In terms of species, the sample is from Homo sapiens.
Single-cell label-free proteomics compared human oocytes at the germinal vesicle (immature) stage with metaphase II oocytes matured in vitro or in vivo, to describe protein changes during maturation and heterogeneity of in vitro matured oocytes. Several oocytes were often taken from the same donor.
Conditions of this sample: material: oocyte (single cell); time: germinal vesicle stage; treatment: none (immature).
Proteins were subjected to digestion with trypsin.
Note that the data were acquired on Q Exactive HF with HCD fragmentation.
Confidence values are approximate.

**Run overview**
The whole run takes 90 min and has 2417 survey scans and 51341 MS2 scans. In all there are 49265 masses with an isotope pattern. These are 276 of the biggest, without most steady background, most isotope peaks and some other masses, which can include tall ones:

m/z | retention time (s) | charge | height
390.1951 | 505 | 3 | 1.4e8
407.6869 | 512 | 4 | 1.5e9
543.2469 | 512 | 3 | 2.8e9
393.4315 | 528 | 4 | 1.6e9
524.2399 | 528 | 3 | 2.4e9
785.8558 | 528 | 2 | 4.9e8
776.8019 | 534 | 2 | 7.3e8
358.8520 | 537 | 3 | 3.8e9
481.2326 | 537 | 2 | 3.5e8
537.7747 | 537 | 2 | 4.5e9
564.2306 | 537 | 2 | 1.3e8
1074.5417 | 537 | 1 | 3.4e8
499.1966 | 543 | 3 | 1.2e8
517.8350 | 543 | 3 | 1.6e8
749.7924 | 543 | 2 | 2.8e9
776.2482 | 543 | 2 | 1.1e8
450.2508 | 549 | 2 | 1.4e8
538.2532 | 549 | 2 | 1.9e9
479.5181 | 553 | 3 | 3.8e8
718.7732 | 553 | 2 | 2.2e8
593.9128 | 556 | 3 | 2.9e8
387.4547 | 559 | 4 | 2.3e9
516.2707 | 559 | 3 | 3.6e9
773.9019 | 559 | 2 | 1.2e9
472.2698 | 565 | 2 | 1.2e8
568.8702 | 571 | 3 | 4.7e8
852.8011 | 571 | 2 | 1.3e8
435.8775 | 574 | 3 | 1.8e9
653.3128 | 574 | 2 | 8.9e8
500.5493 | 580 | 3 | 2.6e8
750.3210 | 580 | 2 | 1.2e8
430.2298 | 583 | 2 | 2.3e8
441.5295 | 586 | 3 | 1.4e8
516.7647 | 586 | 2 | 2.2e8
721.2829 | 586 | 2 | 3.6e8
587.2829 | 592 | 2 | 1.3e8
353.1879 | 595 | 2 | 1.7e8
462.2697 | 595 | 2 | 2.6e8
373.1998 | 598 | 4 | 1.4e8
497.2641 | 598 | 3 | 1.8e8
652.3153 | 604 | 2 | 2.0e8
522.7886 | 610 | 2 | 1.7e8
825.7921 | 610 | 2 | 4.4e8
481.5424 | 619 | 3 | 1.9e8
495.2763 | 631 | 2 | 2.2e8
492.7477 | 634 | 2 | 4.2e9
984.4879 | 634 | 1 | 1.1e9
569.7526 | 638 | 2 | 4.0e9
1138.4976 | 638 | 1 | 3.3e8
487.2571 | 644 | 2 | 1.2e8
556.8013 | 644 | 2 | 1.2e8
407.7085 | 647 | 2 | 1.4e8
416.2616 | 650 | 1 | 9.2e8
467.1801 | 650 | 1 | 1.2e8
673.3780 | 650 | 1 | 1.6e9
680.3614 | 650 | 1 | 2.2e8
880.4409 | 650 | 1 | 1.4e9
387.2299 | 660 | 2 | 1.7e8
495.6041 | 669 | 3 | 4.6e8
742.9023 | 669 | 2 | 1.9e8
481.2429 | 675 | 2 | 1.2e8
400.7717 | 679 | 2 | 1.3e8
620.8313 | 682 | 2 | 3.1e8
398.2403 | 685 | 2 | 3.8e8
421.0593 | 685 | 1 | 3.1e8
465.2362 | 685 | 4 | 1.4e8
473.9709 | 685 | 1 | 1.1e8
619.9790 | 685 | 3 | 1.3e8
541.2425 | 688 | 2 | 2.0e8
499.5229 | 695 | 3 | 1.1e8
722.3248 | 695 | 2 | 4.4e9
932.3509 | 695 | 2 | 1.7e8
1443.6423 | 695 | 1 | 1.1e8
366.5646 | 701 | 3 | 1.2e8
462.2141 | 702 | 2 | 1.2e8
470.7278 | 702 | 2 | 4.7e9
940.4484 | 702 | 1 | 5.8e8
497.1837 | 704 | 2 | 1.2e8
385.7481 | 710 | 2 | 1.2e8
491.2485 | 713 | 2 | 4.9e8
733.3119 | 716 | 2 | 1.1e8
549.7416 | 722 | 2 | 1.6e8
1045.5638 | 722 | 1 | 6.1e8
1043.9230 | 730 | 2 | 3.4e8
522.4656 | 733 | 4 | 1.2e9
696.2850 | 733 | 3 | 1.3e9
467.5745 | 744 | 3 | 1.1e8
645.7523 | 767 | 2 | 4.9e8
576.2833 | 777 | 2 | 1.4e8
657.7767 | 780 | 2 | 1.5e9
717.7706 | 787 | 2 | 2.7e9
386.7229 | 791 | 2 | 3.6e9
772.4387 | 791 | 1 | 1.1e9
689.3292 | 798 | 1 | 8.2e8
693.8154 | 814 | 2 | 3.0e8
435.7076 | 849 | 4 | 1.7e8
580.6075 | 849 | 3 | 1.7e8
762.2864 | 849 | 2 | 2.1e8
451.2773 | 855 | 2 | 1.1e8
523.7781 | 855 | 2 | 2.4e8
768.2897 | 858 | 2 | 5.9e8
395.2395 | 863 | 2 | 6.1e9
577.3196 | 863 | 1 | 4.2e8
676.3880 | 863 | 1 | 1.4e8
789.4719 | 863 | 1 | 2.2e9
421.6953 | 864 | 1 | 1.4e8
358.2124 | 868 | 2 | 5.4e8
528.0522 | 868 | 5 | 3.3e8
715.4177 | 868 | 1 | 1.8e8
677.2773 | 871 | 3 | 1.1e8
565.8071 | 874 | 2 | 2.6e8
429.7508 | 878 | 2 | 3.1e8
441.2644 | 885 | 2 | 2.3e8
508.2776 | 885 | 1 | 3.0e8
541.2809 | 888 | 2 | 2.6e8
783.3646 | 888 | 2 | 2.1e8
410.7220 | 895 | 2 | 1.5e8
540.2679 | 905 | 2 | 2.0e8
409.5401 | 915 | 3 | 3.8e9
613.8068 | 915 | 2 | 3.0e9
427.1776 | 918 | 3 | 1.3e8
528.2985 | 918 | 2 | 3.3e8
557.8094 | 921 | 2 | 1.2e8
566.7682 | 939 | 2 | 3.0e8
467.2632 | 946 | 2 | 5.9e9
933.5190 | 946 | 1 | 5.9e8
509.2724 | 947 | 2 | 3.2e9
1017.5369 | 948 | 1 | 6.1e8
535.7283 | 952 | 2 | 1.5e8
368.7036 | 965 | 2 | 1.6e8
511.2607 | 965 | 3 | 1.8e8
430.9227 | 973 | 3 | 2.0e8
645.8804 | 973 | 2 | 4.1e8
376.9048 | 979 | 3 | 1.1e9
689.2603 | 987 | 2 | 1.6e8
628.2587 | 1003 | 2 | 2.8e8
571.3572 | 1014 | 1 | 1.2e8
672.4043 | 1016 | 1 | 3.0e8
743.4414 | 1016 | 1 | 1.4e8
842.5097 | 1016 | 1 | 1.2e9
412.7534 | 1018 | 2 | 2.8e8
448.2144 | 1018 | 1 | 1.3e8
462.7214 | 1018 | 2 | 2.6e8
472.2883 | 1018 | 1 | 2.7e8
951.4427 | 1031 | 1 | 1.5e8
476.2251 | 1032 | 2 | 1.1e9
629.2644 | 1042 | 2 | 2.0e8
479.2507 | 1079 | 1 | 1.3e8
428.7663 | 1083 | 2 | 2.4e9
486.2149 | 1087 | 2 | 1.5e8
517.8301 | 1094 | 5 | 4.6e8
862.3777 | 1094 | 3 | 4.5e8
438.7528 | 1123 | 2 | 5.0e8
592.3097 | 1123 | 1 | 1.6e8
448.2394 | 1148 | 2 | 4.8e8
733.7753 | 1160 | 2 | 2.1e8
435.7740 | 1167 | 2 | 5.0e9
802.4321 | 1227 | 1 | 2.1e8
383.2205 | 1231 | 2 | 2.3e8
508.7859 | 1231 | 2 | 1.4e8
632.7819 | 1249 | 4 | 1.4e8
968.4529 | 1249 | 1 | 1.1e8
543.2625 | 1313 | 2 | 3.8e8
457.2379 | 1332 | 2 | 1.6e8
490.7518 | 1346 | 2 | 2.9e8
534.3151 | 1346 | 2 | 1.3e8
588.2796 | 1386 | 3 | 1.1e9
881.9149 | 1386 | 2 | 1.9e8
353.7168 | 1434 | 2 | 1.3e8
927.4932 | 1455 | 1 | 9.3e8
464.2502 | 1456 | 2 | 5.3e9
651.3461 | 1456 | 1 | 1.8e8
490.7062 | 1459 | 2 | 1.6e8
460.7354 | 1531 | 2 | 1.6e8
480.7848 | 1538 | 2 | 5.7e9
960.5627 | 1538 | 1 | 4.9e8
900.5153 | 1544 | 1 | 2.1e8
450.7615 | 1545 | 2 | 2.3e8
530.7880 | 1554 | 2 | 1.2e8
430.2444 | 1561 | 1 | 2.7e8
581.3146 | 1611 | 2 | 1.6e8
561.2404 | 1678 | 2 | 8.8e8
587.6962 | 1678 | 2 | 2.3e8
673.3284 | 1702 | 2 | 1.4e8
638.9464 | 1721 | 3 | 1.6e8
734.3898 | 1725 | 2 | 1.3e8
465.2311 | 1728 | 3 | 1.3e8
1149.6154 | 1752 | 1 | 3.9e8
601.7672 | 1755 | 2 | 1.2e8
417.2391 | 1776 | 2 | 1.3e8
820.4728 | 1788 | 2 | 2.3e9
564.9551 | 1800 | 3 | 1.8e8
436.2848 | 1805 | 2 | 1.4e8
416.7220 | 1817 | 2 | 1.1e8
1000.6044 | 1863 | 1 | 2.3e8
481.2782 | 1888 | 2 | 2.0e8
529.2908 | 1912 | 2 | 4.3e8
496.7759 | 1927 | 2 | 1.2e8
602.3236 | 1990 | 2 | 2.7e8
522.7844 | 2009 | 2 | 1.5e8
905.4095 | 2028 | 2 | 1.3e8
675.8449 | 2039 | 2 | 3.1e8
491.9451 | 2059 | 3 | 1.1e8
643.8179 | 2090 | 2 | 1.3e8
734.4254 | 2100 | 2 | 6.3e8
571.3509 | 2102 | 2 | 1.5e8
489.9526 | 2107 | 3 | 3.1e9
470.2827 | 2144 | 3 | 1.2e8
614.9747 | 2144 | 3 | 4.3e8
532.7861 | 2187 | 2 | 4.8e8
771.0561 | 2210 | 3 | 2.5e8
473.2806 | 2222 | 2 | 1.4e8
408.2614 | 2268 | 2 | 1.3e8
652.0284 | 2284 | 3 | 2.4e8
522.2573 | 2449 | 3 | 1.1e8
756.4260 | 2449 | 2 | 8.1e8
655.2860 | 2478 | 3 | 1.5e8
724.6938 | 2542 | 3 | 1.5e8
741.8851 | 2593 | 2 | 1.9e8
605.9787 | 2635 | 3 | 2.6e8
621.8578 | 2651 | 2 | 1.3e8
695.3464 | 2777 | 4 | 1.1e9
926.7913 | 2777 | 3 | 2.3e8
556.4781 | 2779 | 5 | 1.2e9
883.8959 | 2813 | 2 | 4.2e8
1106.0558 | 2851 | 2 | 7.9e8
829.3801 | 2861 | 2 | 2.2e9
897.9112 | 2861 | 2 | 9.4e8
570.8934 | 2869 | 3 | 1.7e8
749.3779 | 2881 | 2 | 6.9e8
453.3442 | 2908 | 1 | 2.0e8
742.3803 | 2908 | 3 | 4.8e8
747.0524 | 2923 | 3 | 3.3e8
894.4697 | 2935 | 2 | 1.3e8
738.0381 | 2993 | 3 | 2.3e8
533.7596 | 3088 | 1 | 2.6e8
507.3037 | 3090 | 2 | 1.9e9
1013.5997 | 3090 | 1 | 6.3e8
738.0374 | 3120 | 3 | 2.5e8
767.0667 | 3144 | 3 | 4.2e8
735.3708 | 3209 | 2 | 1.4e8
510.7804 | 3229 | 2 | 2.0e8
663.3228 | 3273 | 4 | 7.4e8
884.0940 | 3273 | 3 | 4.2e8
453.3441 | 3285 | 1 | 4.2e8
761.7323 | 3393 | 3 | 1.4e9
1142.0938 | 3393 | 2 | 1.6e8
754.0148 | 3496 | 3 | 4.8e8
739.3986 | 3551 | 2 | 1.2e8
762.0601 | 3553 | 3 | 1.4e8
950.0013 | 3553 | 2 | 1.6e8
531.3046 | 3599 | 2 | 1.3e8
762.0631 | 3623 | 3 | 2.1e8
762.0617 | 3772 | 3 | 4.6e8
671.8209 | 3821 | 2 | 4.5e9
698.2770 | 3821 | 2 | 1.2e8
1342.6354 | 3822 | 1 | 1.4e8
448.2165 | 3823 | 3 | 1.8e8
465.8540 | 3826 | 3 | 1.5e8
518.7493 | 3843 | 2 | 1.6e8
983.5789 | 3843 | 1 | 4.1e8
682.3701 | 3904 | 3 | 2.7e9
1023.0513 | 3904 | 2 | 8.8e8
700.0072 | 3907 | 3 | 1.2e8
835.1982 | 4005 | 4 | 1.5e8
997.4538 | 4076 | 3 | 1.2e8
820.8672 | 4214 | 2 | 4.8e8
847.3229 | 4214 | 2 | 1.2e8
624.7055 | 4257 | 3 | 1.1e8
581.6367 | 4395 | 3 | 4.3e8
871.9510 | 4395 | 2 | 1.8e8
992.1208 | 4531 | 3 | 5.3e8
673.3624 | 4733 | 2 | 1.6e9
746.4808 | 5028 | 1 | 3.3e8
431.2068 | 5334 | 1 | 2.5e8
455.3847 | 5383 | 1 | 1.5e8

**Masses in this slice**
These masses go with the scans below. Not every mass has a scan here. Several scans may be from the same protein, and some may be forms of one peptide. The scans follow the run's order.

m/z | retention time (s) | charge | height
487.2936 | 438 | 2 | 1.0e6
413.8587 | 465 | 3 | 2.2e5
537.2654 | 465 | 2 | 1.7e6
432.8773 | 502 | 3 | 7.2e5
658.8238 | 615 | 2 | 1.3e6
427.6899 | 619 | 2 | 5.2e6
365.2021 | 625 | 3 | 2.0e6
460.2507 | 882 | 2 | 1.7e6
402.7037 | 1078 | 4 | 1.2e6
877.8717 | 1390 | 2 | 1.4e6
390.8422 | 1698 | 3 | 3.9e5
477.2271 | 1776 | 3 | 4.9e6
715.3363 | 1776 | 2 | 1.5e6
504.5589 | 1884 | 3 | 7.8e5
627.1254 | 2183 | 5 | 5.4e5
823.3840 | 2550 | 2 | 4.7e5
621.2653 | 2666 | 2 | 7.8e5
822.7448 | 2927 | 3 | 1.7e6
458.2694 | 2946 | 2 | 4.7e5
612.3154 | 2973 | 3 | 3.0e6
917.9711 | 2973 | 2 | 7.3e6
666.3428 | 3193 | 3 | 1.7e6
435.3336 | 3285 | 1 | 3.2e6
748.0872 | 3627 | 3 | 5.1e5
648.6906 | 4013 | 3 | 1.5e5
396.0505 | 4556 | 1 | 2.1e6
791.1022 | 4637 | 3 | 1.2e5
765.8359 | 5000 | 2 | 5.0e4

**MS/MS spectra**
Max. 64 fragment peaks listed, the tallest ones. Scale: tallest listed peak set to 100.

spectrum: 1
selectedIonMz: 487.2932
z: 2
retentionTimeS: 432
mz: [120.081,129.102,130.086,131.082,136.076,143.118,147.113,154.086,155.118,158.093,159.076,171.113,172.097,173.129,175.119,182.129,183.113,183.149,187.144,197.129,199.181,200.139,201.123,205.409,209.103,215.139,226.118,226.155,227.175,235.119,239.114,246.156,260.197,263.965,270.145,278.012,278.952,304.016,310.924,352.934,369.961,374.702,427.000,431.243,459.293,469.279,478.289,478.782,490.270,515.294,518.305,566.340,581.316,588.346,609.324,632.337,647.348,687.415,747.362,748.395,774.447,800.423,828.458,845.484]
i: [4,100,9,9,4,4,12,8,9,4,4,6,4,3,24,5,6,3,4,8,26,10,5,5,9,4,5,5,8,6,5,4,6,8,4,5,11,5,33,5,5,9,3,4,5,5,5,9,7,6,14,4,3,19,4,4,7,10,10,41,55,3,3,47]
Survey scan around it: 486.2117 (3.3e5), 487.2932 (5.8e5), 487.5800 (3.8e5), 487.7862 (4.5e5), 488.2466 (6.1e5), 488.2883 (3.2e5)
First choice: KASVTIQAR
Certainty: almost certain
Source protein: Coiled-coil domain-containing protein 6 (CCDC6, Q16204)
Fragment assignments: 158.093 -> y1-NH3 | 175.119 -> y1 | 182.129 -> b2-H2O | 183.113 -> b2-NH3 | 200.139 -> b2 | 246.156 -> y2 | 270.145 -> b3-NH3 | 469.279 -> b5-H2O | 478.289 -> p-H2O²⁺ | 478.782 -> p-NH3²⁺ | 588.346 -> y5 | 687.415 -> y6 | 774.447 -> y7 | 828.458 -> y8-NH3 | 845.484 -> y8

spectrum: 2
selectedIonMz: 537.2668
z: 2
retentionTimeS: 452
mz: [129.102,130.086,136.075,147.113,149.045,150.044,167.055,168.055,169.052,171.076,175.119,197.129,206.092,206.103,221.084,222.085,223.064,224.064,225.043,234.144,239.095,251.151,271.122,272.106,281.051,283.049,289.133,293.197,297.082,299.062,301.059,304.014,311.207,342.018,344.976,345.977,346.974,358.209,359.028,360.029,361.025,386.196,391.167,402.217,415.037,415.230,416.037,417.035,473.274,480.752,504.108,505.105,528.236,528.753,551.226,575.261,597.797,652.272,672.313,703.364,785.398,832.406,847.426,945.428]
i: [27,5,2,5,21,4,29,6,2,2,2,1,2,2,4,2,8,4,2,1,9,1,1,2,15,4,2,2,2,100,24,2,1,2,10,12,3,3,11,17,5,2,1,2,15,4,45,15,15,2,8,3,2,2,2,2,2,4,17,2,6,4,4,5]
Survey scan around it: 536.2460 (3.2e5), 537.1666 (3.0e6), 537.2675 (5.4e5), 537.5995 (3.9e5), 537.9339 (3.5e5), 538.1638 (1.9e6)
First choice: KC(+57.02)LPC(+57.02)GPGGK
Certainty: highly likely
Source protein: Oxytocin-neurophysin 1 (OXT, P01178)
Fragment assignments: 129.102 -> y1-H2O | 130.086 -> y1-NH3 | 147.113 -> y1 | 271.122 -> b2-H2O | 272.106 -> b2-NH3 | 289.133 -> b2 | 358.209 -> y4 | 402.217 -> b3 | 415.230 -> y5 | 528.753 -> p-NH3²⁺ | 575.261 -> y6 | 672.313 -> y7 | 785.398 -> y8 | 945.428 -> y9

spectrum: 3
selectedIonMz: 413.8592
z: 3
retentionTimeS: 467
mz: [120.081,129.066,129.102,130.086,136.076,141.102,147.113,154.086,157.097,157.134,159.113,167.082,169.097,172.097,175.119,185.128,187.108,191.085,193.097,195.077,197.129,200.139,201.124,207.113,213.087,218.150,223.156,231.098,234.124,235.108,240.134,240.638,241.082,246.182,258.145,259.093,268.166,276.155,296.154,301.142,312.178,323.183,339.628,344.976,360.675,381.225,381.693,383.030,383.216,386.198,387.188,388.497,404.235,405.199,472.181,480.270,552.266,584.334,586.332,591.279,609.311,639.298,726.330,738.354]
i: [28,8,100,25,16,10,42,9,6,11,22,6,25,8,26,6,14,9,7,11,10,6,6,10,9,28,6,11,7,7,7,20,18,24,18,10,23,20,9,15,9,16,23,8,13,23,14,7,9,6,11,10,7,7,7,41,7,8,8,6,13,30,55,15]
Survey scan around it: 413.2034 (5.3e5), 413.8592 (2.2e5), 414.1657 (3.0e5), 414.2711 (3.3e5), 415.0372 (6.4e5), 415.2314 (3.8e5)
First choice: EESGVEEPAHR
Certainty: almost certain
Source protein: Phosphatidylinositol-3,5-bisphosphate 3-phosphatase MTMR3 (MTMR3, Q13615)
Fragment assignments: 175.119 -> y1 | 231.098 -> a2 | 240.638 -> y4²⁺ | 241.082 -> b2-H2O | 259.093 -> b2 | 296.154 -> y5-H2O²⁺ | 312.178 -> y2 | 360.675 -> y6-H2O²⁺ | 383.216 -> y3 | 480.270 -> y4 | 609.311 -> y5 | 738.354 -> y6

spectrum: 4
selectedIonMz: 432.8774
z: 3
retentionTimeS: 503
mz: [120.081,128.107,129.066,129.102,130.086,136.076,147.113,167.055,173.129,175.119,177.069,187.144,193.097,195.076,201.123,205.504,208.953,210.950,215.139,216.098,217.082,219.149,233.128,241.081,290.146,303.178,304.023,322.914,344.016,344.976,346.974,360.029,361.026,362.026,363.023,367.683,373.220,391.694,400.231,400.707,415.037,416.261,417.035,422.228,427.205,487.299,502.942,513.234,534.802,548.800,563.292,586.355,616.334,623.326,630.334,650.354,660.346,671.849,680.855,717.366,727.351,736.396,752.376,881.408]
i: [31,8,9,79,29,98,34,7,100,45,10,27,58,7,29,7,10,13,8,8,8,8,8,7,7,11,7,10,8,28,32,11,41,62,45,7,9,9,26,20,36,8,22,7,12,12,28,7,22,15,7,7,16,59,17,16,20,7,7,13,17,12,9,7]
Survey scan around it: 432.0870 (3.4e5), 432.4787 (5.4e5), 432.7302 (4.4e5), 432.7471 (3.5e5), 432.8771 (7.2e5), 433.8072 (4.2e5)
First choice: TVAGSEEPVHDR
Certainty: almost certain
Source protein: Opalin (OPALIN, Q96PE5)
Fragment assignments: 173.129 -> a2 | 175.119 -> y1 | 201.123 -> b2 | 216.098 -> internal-AGS | 290.146 -> y2 | 367.683 -> y6-H2O²⁺ | 427.205 -> y3 | 513.234 -> y9²⁺ | 623.326 -> y5 | 881.408 -> y7
Likely co-fragmented peptide: M(+15.99)GPYPQR/2 at m/z 432.71, with 303.178 -> y2 | 400.231 -> y3 | 563.292 -> y4 | 660.346 -> y5 | 717.366 -> y6

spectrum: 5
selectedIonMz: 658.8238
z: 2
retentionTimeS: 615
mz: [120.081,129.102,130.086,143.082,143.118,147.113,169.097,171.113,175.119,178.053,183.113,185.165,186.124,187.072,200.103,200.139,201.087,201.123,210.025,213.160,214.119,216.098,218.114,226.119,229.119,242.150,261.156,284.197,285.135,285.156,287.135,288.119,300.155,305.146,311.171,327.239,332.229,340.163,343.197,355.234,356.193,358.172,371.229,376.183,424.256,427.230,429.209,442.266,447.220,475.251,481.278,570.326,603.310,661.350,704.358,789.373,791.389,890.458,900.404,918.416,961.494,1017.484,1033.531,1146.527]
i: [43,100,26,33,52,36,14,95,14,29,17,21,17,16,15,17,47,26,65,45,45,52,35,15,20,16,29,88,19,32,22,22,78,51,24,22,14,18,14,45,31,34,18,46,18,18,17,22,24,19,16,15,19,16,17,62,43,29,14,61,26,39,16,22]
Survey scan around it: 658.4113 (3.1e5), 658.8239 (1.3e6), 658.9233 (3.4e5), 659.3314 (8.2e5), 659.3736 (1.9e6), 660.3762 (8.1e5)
First choice: VAEVEGEQVDNK
Certainty: almost certain
Source protein: Mitochondrial proton/calcium exchanger protein (LETM1, O95202)
Fragment assignments: 129.102 -> y1-H2O | 130.086 -> y1-NH3 | 143.118 -> a2 | 147.113 -> y1 | 171.113 -> b2 | 261.156 -> y2 | 300.155 -> b3 | 358.172 -> y3-H2O | 376.183 -> y3 | 475.251 -> y4 | 603.310 -> y5 | 789.373 -> y7 | 900.404 -> y8-H2O | 918.416 -> y8 | 1017.484 -> y9 | 1146.527 -> y10

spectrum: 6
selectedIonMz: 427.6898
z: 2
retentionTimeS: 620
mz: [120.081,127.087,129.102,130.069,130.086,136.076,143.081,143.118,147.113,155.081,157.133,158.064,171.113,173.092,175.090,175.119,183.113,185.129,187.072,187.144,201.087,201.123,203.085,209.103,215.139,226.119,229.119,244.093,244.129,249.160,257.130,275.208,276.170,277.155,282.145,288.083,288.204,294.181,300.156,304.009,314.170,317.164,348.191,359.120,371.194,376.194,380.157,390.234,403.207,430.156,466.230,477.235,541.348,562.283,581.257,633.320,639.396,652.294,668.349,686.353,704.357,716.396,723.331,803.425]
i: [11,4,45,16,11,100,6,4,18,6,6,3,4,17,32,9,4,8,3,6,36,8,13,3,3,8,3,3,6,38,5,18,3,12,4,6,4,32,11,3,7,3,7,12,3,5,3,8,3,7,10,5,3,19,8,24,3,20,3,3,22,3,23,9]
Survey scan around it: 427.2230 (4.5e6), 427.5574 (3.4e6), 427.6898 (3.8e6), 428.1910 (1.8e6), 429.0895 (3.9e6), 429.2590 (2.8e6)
First choice: MAADGDFK
Certainty: almost certain
Source protein: Galectin-1 (LGALS1, P09382)
Fragment assignments: 120.081 -> imm F | 129.102 -> y1-H2O | 130.086 -> y1-NH3 | 147.113 -> y1 | 175.090 -> a2 | 203.085 -> b2 | 244.093 -> internal-ADG | 276.170 -> y2-H2O | 277.155 -> y2-NH3 | 288.083 -> internal-DGD | 294.181 -> y2 | 359.120 -> internal-ADGD | 466.230 -> y4 | 581.257 -> y5 | 652.294 -> y6 | 723.331 -> y7

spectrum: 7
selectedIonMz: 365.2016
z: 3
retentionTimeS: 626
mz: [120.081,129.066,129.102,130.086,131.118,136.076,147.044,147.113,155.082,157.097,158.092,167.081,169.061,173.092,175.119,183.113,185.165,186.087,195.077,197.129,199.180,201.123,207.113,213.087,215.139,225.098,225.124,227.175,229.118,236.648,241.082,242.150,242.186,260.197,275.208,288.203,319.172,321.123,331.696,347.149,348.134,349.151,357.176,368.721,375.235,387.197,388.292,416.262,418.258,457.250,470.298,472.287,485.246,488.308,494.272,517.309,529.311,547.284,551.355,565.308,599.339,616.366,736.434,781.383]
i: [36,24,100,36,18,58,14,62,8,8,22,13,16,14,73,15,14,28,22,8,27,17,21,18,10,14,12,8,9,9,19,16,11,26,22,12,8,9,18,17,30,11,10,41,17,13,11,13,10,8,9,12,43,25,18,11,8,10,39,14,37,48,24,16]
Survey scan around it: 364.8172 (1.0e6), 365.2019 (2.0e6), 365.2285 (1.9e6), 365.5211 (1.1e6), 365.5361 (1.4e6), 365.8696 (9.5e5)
First choice: EEVGQYLKK
Certainty: almost certain
Source protein: Putative peptidyl-tRNA hydrolase PTRHD1 (PTRHD1, Q6GMV3)
Fragment assignments: 129.102 -> y1-H2O | 130.086 -> y1-NH3 | 136.076 -> imm Y | 147.113 -> y1 | 241.082 -> b2-H2O | 275.208 -> y2 | 331.696 -> y5-NH3²⁺ | 349.151 -> internal-GQY | 368.721 -> y6²⁺ | 388.292 -> y3 | 418.258 -> y7²⁺ | 551.355 -> y4 | 736.434 -> y6

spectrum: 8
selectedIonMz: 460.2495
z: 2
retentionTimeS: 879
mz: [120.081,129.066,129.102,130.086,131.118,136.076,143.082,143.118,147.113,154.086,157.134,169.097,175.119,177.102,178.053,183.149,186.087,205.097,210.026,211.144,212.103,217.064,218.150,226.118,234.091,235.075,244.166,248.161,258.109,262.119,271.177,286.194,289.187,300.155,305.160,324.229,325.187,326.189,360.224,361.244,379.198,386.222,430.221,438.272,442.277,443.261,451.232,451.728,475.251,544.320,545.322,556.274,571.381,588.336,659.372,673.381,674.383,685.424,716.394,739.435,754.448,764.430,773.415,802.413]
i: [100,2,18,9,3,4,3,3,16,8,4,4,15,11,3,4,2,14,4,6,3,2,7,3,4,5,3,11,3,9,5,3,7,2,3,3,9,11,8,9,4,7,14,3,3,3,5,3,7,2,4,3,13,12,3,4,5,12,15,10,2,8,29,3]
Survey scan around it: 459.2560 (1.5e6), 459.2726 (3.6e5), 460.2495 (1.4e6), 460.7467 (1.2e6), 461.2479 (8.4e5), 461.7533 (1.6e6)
First choice: ANLEIMTK
Certainty: about even
Source protein: HLA class II histocompatibility antigen, DR alpha chain (HLA-DRA, P01903), if the peptide is right
Fragment assignments: 129.102 -> y1-H2O | 130.086 -> y1-NH3 | 147.113 -> y1 | 186.087 -> b2 | 248.161 -> y2 | 271.177 -> a3 | 379.198 -> y3 | 451.728 -> p-NH3²⁺ | 475.251 -> y4-NH3 | 716.394 -> y6-H2O

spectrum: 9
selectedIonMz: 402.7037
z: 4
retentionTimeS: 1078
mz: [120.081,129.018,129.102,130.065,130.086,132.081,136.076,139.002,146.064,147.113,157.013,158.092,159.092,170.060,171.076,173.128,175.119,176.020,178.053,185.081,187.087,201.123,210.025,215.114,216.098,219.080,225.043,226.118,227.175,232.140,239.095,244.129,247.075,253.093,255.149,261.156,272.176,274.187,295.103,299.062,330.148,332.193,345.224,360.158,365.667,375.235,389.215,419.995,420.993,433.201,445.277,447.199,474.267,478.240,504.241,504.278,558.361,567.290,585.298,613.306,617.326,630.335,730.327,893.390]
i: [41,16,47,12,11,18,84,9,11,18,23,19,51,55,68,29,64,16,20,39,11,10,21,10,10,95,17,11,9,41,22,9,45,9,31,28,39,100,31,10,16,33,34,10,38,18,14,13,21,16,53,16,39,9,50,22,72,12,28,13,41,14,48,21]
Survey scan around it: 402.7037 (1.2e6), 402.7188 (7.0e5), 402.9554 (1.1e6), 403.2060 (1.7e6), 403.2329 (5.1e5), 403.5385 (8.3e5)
First choice: DHPHTAAYLQELGR
Certainty: almost certain
Source protein: Putative peptidyl-tRNA hydrolase PTRHD1 (PTRHD1, Q6GMV3)
Fragment assignments: 136.076 -> imm Y | 158.092 -> y1-NH3 | 175.119 -> y1 | 215.114 -> y2-NH3 | 226.118 -> internal-TAA-H2O | 232.140 -> y2 | 244.129 -> internal-TAA | 253.093 -> b2 | 330.148 -> b6²⁺ | 345.224 -> y3 | 365.667 -> b7²⁺ | 447.199 -> b8²⁺ | 474.267 -> y4 | 478.240 -> internal-PHTAA | 585.298 -> y5-NH3 | 730.327 -> b7 | 893.390 -> b8

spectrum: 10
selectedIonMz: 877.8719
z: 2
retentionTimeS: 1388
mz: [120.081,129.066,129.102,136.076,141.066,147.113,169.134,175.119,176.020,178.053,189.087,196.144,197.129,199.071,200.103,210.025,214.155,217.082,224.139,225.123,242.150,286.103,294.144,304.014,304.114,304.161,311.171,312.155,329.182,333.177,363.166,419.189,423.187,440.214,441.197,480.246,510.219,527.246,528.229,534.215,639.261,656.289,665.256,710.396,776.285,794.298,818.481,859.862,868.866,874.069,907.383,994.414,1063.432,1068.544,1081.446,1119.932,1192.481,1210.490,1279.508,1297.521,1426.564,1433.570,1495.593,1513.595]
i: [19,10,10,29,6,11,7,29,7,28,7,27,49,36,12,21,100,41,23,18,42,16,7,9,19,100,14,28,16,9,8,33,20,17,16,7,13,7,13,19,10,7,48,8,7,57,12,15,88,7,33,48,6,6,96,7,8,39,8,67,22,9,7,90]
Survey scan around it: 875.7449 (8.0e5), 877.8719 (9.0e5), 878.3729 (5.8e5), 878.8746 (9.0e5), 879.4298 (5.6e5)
First choice: QLSESESSLEMDDER
Certainty: almost certain
Source protein: Coiled-coil domain-containing protein 6 (CCDC6, Q16204)
Fragment assignments: 175.119 -> y1 | 189.087 -> internal-SE-CO | 199.071 -> internal-SE-H2O | 214.155 -> a2 | 217.082 -> internal-SE | 224.139 -> b2-H2O | 225.123 -> b2-NH3 | 242.150 -> b2 | 286.103 -> internal-SES-H2O | 304.114 -> internal-SES | 304.161 -> y2 | 311.171 -> b3-H2O | 312.155 -> b3-NH3 | 329.182 -> b3 | 419.189 -> y3 | 440.214 -> b4-H2O | 441.197 -> b4-NH3 | 527.246 -> b5-H2O | 528.229 -> b5-NH3 | 534.215 -> y4 | 656.289 -> b6-H2O | 665.256 -> y5 | 776.285 -> y6-H2O | 794.298 -> y6 | 868.866 -> p-H2O²⁺ | 907.383 -> y7 | 994.414 -> y8 | 1063.432 -> y9-H2O | 1081.446 -> y9 | 1192.481 -> y10-H2O | 1210.490 -> y10 | 1279.508 -> y11-H2O | 1297.521 -> y11 | 1426.564 -> y12 | 1433.570 -> b13-H2O | 1495.593 -> y13-H2O | 1513.595 -> y13

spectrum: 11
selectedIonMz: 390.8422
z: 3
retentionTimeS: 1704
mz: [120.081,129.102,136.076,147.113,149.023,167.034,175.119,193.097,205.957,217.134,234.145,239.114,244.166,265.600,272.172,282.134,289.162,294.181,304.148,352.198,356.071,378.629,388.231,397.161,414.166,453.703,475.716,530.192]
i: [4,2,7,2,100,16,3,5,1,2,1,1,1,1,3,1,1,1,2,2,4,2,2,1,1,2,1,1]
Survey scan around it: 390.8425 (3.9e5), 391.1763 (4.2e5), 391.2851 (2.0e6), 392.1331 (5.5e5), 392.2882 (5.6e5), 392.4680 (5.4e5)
First choice: GYLDDPTVPR and a calcium ion in place of two protons (+37.947 Da), position not fixed by the fragments
Certainty: less likely
Source protein: Glucose-6-phosphate 1-dehydrogenase (G6PD, P11413), if the peptide is right
Fragment assignments: 136.076 -> imm Y | 175.119 -> y1 | 193.097 -> a2 | 272.172 -> y2 | 475.716 -> y8²⁺

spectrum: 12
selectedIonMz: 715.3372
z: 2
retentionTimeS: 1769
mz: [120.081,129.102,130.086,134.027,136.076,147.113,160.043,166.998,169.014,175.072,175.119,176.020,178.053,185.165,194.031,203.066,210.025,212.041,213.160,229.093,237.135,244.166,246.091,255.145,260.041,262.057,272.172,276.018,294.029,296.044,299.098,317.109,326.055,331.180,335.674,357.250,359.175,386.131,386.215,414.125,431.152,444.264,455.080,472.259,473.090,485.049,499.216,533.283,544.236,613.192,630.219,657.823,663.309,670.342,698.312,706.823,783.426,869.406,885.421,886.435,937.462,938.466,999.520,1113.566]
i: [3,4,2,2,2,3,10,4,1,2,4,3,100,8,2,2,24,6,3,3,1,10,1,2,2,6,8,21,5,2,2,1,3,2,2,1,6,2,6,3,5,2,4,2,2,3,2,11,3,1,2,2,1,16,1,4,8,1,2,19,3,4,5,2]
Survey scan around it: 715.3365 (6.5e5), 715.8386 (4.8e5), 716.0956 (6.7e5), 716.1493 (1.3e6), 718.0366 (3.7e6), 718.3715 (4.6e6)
First choice: DSNNLCLHFNPR
Certainty: almost certain
Source protein: Galectin-1 (LGALS1, P09382)
Fragment assignments: 120.081 -> imm F | 175.072 -> a2 | 175.119 -> y1 | 203.066 -> b2 | 255.145 -> y2-NH3 | 272.172 -> y2 | 299.098 -> b3-H2O | 317.109 -> b3 | 386.215 -> y3 | 414.125 -> b4-NH3 | 431.152 -> b4 | 533.283 -> y4 | 544.236 -> b5 | 630.219 -> b6-NH3 | 657.823 -> y11²⁺ | 670.342 -> y5 | 706.823 -> p-NH3²⁺ | 783.426 -> y6 | 869.406 -> y7-NH3 | 886.435 -> y7 | 999.520 -> y8 | 1113.566 -> y9

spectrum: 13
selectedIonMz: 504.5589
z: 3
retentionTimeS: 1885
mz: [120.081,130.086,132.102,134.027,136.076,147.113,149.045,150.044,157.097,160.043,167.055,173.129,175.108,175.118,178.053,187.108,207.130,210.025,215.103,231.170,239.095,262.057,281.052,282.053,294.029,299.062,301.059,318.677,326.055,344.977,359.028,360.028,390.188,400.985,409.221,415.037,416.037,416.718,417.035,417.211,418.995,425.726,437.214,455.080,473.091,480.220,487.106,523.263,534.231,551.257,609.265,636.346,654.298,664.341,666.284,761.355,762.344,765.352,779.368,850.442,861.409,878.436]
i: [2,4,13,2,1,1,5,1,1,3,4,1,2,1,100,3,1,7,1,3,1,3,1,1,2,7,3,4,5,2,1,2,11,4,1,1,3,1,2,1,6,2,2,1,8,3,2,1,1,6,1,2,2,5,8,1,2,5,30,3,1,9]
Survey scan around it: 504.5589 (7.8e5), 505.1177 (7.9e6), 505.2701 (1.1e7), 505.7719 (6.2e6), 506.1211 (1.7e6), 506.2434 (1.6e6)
First choice: QSLEC(+57.02)NLDQEM(+15.99)K at M+1
Certainty: about even
Source protein: Ankyrin repeat domain-containing protein 26 (ANKRD26, Q9UPS8), if the peptide is right
Fragment assignments: 130.086 -> y1-NH3 | 147.113 -> y1 | 390.188 -> y6²⁺ | 534.231 -> y4-NH3 | 551.257 -> y4 | 666.284 -> y5 | 761.355 -> y6-H2O | 762.344 -> y6-NH3 | 779.368 -> y6

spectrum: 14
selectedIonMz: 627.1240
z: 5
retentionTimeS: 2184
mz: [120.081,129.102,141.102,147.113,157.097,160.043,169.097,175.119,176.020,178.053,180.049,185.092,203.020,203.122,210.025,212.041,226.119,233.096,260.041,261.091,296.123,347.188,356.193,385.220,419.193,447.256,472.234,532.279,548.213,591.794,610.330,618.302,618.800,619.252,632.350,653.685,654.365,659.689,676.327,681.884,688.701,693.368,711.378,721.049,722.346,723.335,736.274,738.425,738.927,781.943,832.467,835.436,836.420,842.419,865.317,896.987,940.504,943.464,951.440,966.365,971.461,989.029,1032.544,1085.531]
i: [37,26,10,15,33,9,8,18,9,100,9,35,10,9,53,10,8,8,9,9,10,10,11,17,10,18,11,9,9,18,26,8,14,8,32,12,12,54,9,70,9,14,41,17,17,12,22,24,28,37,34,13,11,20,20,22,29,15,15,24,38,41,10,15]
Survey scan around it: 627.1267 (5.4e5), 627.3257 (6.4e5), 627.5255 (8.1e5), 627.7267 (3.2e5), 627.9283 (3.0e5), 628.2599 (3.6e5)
First choice: DRLPQTMEPSPSETSLVERPQVGSVVHR
Certainty: almost certain
Source protein: Phosphatidylinositol-3,5-bisphosphate 3-phosphatase MTMR3 (MTMR3, Q13615)
Fragment assignments: 129.102 -> internal-VG-CO | 157.097 -> internal-VG | 175.119 -> y1 | 185.092 -> internal-PS | 226.119 -> internal-PQ | 233.096 -> internal-TM | 261.091 -> internal-ME | 347.188 -> b6-H2O²⁺ | 356.193 -> b6²⁺ | 385.220 -> b3 | 610.330 -> b5 | 632.350 -> y11²⁺ | 654.365 -> y6 | 659.689 -> y18³⁺ | 681.884 -> y12²⁺ | 688.701 -> y19³⁺ | 693.368 -> b6-H2O | 711.378 -> b6 | 721.049 -> y20³⁺ | 738.425 -> y13²⁺ | 738.927 -> y13²⁺ iso1 | 781.943 -> y14²⁺ | 832.467 -> y15²⁺ | 842.419 -> b7 | 896.987 -> y16²⁺ | 940.504 -> y17²⁺ | 943.464 -> a8 | 971.461 -> b8 | 989.029 -> y18²⁺ | 1032.544 -> y19²⁺

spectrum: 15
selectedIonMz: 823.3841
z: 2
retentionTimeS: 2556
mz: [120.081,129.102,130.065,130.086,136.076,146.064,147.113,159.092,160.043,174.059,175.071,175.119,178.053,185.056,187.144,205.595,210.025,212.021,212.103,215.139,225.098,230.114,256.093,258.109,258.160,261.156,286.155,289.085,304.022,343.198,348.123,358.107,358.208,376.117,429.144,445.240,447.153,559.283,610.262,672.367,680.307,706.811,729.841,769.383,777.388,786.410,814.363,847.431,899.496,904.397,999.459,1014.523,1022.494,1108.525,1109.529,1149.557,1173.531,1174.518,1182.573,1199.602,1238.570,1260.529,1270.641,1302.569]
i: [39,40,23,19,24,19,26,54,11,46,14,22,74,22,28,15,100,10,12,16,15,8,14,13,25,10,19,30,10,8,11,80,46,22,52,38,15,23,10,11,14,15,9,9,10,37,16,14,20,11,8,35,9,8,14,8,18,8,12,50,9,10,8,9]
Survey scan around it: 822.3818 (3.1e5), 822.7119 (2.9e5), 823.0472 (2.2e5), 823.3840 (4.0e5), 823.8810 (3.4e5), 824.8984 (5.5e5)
First choice: (+42.01)-MDSAGQDINLNSPNK
Certainty: almost certain
Source protein: Tumor protein D54 (TPD52L2, O43399)
Fragment assignments: 129.102 -> y1-H2O | 130.086 -> y1-NH3 | 146.064 -> a1 | 147.113 -> y1 | 174.059 -> b1 | 212.103 -> internal-PN | 261.156 -> y2 | 289.085 -> b2 | 348.123 -> a3 | 358.107 -> b3-H2O | 358.208 -> y3 | 376.117 -> b3 | 429.144 -> b4-H2O | 445.240 -> y4 | 447.153 -> b4 | 559.283 -> y5 | 672.367 -> y6 | 769.383 -> y7-NH3 | 786.410 -> y7 | 899.496 -> y8 | 1014.523 -> y9 | 1182.573 -> y11-NH3 | 1199.602 -> y11 | 1270.641 -> y12

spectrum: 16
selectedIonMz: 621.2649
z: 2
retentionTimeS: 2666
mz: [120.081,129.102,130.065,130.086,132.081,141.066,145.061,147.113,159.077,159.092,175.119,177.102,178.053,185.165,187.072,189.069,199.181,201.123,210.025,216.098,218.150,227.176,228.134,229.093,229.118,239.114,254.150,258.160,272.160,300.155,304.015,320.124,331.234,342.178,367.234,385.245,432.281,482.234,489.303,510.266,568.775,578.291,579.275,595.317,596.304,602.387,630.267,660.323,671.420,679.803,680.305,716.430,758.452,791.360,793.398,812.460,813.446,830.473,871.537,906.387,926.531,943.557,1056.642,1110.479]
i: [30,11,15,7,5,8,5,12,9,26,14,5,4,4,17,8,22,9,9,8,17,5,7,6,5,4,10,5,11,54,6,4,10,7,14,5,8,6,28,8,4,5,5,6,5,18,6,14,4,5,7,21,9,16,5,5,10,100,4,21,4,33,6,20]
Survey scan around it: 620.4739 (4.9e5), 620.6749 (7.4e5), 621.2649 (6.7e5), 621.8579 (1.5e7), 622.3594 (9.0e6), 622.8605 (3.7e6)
First choice: MGFDMNNAWR
Certainty: almost certain
Source protein: Phosphatidylinositol-3,5-bisphosphate 3-phosphatase MTMR3 (MTMR3, Q13615)
Fragment assignments: 120.081 -> imm F | 159.092 -> imm W | 175.119 -> y1 | 189.069 -> b2 | 660.323 -> y5 | 791.360 -> y6 | 906.387 -> y7 | 1110.479 -> y9
Likely co-fragmented peptide: ADLINNLGTIAK/2 at m/z 621.86, with 147.113 -> y1 | 187.072 -> b2 | 218.150 -> y2 | 300.155 -> b3 | 331.234 -> y3 | 432.281 -> y4 | 489.303 -> y5 | 602.387 -> y6 | 716.430 -> y7 | 830.473 -> y8 | 943.557 -> y9 | 1056.642 -> y10

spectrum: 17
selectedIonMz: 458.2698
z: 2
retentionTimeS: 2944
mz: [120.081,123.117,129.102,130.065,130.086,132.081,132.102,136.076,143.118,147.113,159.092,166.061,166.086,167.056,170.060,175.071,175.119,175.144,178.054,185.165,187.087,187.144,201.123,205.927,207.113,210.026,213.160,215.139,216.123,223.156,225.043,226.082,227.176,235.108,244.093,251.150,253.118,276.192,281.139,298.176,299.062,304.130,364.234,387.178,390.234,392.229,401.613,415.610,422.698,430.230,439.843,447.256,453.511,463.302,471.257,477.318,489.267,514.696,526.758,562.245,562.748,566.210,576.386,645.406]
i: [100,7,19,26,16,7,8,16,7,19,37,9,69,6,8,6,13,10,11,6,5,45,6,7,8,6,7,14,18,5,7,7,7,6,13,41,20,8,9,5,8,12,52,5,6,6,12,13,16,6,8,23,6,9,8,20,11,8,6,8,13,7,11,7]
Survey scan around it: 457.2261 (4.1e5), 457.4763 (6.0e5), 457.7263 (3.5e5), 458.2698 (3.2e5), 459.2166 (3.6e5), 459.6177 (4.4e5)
First choice: IHLLVSSF
Certainty: almost certain
Source protein: NACHT, LRR and PYD domains-containing protein 14 (NLRP14, Q86W24)
Fragment assignments: 120.081 -> imm F | 166.086 -> y1 | 223.156 -> a2 | 235.108 -> y2-H2O | 251.150 -> b2 | 253.118 -> y2 | 364.234 -> b3 | 463.302 -> internal-HLLV | 477.318 -> b4 | 576.386 -> b5 | 645.406 -> b6-H2O

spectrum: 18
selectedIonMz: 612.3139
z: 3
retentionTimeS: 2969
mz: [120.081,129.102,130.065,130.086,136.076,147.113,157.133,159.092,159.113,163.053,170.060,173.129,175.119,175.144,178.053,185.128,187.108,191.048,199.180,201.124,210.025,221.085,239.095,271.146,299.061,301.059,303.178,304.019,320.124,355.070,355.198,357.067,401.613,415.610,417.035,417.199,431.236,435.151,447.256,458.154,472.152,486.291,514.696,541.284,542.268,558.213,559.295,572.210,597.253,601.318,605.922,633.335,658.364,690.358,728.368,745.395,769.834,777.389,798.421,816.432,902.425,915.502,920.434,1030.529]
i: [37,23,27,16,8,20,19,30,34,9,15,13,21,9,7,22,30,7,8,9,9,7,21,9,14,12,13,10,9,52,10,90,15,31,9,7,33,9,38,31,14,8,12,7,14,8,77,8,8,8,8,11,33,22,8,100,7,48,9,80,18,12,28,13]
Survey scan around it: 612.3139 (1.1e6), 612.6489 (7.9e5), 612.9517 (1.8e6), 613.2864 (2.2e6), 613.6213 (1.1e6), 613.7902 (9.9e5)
First choice: IATSLDGFDVASVQQQR
Certainty: almost certain
Source protein: Perilipin-3 (PLIN3, O60664)
Fragment assignments: 120.081 -> imm F | 157.133 -> a2 | 159.113 -> internal-SV-CO | 173.129 -> internal-SL-CO | 175.119 -> y1 | 185.128 -> b2 | 187.108 -> internal-SV | 201.124 -> internal-SL | 303.178 -> y2 | 320.124 -> internal-DGF | 355.198 -> b4-H2O | 417.199 -> internal-TSLD | 431.236 -> y3 | 435.151 -> internal-DGFD | 486.291 -> b5 | 541.284 -> y4-H2O | 542.268 -> y4-NH3 | 559.295 -> y4 | 601.318 -> b6 | 658.364 -> y5 | 728.368 -> y6-NH3 | 745.395 -> y6 | 798.421 -> y7-H2O | 816.432 -> y7 | 902.425 -> b9-H2O | 915.502 -> y8 | 920.434 -> b9 | 1030.529 -> y9

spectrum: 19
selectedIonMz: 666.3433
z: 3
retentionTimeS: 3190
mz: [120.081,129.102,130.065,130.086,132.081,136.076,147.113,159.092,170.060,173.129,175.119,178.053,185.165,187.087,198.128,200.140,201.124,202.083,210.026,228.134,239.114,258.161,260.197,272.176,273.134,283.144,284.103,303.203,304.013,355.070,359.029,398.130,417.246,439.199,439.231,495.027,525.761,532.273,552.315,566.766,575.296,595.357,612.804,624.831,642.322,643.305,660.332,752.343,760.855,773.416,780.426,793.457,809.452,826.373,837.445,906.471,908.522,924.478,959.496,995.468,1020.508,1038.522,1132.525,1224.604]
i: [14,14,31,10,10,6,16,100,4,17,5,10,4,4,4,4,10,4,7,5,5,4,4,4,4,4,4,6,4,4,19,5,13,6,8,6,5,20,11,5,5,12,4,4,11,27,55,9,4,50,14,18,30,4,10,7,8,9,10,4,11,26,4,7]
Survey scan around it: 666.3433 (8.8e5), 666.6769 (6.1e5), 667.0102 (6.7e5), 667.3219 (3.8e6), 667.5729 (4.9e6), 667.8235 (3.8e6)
First choice: SLTHLDLGSNWLQDNGVK
Certainty: almost certain
Source protein: NACHT, LRR and PYD domains-containing protein 14 (NLRP14, Q86W24)
Fragment assignments: 129.102 -> y1-H2O | 130.086 -> y1-NH3 | 147.113 -> y1 | 159.092 -> imm W | 173.129 -> a2 | 201.124 -> b2 | 202.083 -> internal-SN | 239.114 -> internal-TH | 303.203 -> y3 | 417.246 -> y4 | 439.231 -> b4 | 532.273 -> y5 | 552.315 -> b5 | 612.804 -> b11²⁺ | 642.322 -> y6-H2O | 643.305 -> y6-NH3 | 660.332 -> y6 | 773.416 -> y7 | 780.426 -> b7 | 837.445 -> b8 | 906.471 -> b9-H2O | 924.478 -> b9 | 959.496 -> y8 | 1020.508 -> b10-H2O | 1038.522 -> b10 | 1224.604 -> b11
Likely co-fragmented peptide: LVRPEVDVM(+15.99)C(+57.02)TAFHDNEETFLK/4 at m/z 667.32, with 260.197 -> y2 | 595.357 -> b5 | 809.452 -> b7 | 908.522 -> b8 | 995.468 -> y8 | 1132.525 -> y9

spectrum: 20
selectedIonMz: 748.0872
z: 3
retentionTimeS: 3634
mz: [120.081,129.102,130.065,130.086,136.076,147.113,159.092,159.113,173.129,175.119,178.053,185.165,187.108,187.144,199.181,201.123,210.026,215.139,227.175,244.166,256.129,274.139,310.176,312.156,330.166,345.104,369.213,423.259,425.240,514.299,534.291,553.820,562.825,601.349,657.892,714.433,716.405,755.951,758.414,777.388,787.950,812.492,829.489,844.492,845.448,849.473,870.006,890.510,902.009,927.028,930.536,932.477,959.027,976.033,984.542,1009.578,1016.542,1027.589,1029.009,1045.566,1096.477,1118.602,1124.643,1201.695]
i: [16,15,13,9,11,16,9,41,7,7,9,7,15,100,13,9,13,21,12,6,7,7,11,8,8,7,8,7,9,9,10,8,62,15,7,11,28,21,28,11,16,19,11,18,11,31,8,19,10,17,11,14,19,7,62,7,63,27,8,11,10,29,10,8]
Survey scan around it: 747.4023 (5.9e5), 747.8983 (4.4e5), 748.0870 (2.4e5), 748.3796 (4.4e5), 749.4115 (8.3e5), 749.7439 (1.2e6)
First choice: LLIQVGHEPMPPTLGTNVLGR
Certainty: highly likely
Source protein: Mitochondrial carrier homolog 1 (MTCH1, Q9NZJ7)
Fragment assignments: 175.119 -> y1 | 199.181 -> a2 | 227.175 -> b2 | 369.213 -> internal-PTLG | 514.299 -> y10²⁺ | 553.820 -> y11-H2O²⁺ | 562.825 -> y11²⁺ | 716.405 -> y7 | 829.489 -> y8 | 890.510 -> b8 | 930.536 -> y9 | 1009.578 -> y10-H2O | 1027.589 -> y10 | 1118.602 -> b10 | 1124.643 -> y11

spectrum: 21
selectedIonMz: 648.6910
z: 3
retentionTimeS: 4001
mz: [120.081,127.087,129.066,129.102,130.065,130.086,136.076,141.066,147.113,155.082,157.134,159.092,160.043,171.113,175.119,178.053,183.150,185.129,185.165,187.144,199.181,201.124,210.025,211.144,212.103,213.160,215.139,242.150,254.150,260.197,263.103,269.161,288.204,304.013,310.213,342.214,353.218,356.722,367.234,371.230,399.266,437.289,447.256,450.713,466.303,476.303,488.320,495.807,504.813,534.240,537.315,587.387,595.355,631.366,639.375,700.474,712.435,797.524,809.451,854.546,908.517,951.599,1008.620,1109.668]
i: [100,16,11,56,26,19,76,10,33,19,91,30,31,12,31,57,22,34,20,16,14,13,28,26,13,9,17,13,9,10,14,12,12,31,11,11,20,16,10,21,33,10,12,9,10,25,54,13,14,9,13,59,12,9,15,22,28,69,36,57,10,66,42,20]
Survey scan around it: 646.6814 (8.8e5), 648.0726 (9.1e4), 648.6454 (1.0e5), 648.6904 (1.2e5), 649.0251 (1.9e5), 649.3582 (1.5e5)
First choice: ALGGASGGYTTGPGPLVSLLR
Certainty: almost certain
Source protein: 2-amino-3-ketobutyrate coenzyme A ligase, mitochondrial (GCAT, O75600)
Fragment assignments: 127.087 -> internal-GP-CO | 129.066 -> internal-GA | 136.076 -> imm Y | 155.082 -> internal-GP | 157.134 -> a2 | 171.113 -> internal-LG | 175.119 -> y1 | 183.150 -> internal-PL-CO | 185.129 -> b2 | 185.165 -> internal-LV-CO | 201.124 -> internal-SL | 211.144 -> internal-PL | 212.103 -> internal-GPG | 213.160 -> internal-LV | 242.150 -> b3 | 288.204 -> y2 | 310.213 -> internal-PLV | 367.234 -> internal-GPLV | 399.266 -> y7²⁺ | 476.303 -> y9²⁺ | 488.320 -> y4 | 495.807 -> y10-H2O²⁺ | 504.813 -> y10²⁺ | 587.387 -> y5 | 700.474 -> y6 | 797.524 -> y7 | 854.546 -> y8 | 951.599 -> y9 | 1008.620 -> y10 | 1109.668 -> y11

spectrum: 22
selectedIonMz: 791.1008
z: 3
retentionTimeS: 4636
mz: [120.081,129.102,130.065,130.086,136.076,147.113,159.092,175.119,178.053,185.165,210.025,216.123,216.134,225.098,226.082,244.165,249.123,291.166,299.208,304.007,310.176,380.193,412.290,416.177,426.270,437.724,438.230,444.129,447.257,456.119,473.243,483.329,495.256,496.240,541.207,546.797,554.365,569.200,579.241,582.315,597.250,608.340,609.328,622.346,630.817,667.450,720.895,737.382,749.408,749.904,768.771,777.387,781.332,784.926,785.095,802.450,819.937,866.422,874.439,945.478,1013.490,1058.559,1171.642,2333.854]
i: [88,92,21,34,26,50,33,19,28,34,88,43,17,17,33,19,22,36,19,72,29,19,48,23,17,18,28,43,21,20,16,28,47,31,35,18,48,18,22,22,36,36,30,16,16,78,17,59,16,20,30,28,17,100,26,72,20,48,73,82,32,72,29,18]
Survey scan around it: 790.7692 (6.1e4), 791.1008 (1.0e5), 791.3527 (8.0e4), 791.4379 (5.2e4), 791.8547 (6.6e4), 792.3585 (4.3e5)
First choice: no peptide assigned

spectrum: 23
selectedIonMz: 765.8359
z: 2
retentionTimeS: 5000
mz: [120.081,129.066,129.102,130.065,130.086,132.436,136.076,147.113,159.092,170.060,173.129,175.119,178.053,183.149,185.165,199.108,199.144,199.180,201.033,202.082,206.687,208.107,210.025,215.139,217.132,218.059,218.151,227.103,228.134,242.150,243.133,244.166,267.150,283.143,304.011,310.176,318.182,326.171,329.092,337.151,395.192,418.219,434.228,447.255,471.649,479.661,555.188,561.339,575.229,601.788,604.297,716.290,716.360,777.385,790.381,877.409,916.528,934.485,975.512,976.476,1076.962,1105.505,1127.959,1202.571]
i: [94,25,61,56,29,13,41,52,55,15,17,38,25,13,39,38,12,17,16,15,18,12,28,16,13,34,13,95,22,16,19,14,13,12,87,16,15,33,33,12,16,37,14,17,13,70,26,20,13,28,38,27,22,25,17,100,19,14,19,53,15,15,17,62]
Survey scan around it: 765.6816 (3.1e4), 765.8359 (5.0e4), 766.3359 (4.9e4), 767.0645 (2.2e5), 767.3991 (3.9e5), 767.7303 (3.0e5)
First choice: C(+39.99)GQPEVSWWGWR
Certainty: more likely than not
Source protein: Phosphatidylinositol-3,5-bisphosphate 3-phosphatase MTMR3 (MTMR3, Q13615), if the peptide is right
Fragment assignments: 159.092 -> imm W | 175.119 -> y1 | 201.033 -> b2 | 326.171 -> internal-PEV | 329.092 -> b3 | 418.219 -> y3 | 555.188 -> b5 | 601.788 -> y9²⁺ | 604.297 -> y4 | 790.381 -> y5 | 877.409 -> y6 | 976.476 -> y7 | 1202.571 -> y9

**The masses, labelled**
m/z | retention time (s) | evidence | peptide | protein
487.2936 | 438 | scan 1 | KASVTIQAR | CCDC6
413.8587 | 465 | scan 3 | EESGVEEPAHR | MTMR3
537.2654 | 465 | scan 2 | KC(+57.02)LPC(+57.02)GPGGK | OXT
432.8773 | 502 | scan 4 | TVAGSEEPVHDR | OPALIN
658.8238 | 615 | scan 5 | VAEVEGEQVDNK | LETM1
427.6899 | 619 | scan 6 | MAADGDFK | LGALS1
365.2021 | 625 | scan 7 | EEVGQYLKK | PTRHD1
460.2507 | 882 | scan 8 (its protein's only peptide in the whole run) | ANLEIMTK (only a guess) | HLA-DRA, if the peptide is right (rests on one peptide)
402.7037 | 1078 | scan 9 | DHPHTAAYLQELGR | PTRHD1
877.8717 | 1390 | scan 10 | QLSESESSLEMDDER | CCDC6
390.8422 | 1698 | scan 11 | GYLDDPTVPR, carrying a calcium ion in place of two protons (+37.947 Da) at an undetermined site (only a guess) | G6PD, if the peptide is right
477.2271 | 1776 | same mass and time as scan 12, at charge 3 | DSNNLCLHFNPR | LGALS1
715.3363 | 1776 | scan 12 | DSNNLCLHFNPR | LGALS1
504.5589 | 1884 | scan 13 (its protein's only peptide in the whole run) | QSLEC(+57.02)NLDQEM(+15.99)K at M+1 (uncertain) | ANKRD26, if the peptide is right (rests on one peptide)
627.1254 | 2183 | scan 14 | DRLPQTMEPSPSETSLVERPQVGSVVHR | MTMR3
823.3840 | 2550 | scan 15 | (+42.01)-MDSAGQDINLNSPNK | TPD52L2
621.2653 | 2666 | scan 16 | MGFDMNNAWR | MTMR3
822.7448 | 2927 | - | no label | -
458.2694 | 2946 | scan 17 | IHLLVSSF | NLRP14
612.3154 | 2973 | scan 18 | IATSLDGFDVASVQQQR | PLIN3
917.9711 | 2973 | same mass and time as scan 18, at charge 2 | IATSLDGFDVASVQQQR | PLIN3
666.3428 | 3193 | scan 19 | SLTHLDLGSNWLQDNGVK | NLRP14
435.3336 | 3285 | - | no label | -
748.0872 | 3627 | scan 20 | LLIQVGHEPMPPTLGTNVLGR | MTCH1
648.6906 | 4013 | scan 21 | ALGGASGGYTTGPGPLVSLLR | GCAT
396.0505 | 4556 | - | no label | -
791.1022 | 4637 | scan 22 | no label | -
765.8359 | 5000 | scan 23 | C(+39.99)GQPEVSWWGWR (uncertain) | MTMR3, if the peptide is right

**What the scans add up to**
- Scans 1 and 10: 2 peptides of Coiled-coil domain-containing protein 6 (CCDC6, Q16204). These scans cover residues 96-104 and 321-335 of its 474 residues.
- Scans 3, 14 and 16: 3 peptides of Phosphatidylinositol-3,5-bisphosphate 3-phosphatase MTMR3 (MTMR3, Q13615). These scans cover residues 168-177, 699-709 and 874-901 of its 1198 residues. Scan 23 may belong here too.
- Scans 6 and 12: 2 peptides of Galectin-1 (LGALS1, P09382). These scans cover residues 38-49 and 121-128 of its 135 residues.
- Scans 7 and 9: 2 peptides of Putative peptidyl-tRNA hydrolase PTRHD1 (PTRHD1, Q6GMV3). These scans cover residues 64-77 and 127-135 of its 140 residues.
- Scans 17 and 19: 2 peptides of NACHT, LRR and PYD domains-containing protein 14 (NLRP14, Q86W24). These scans cover residues 613-620 and 901-918 of its 1093 residues.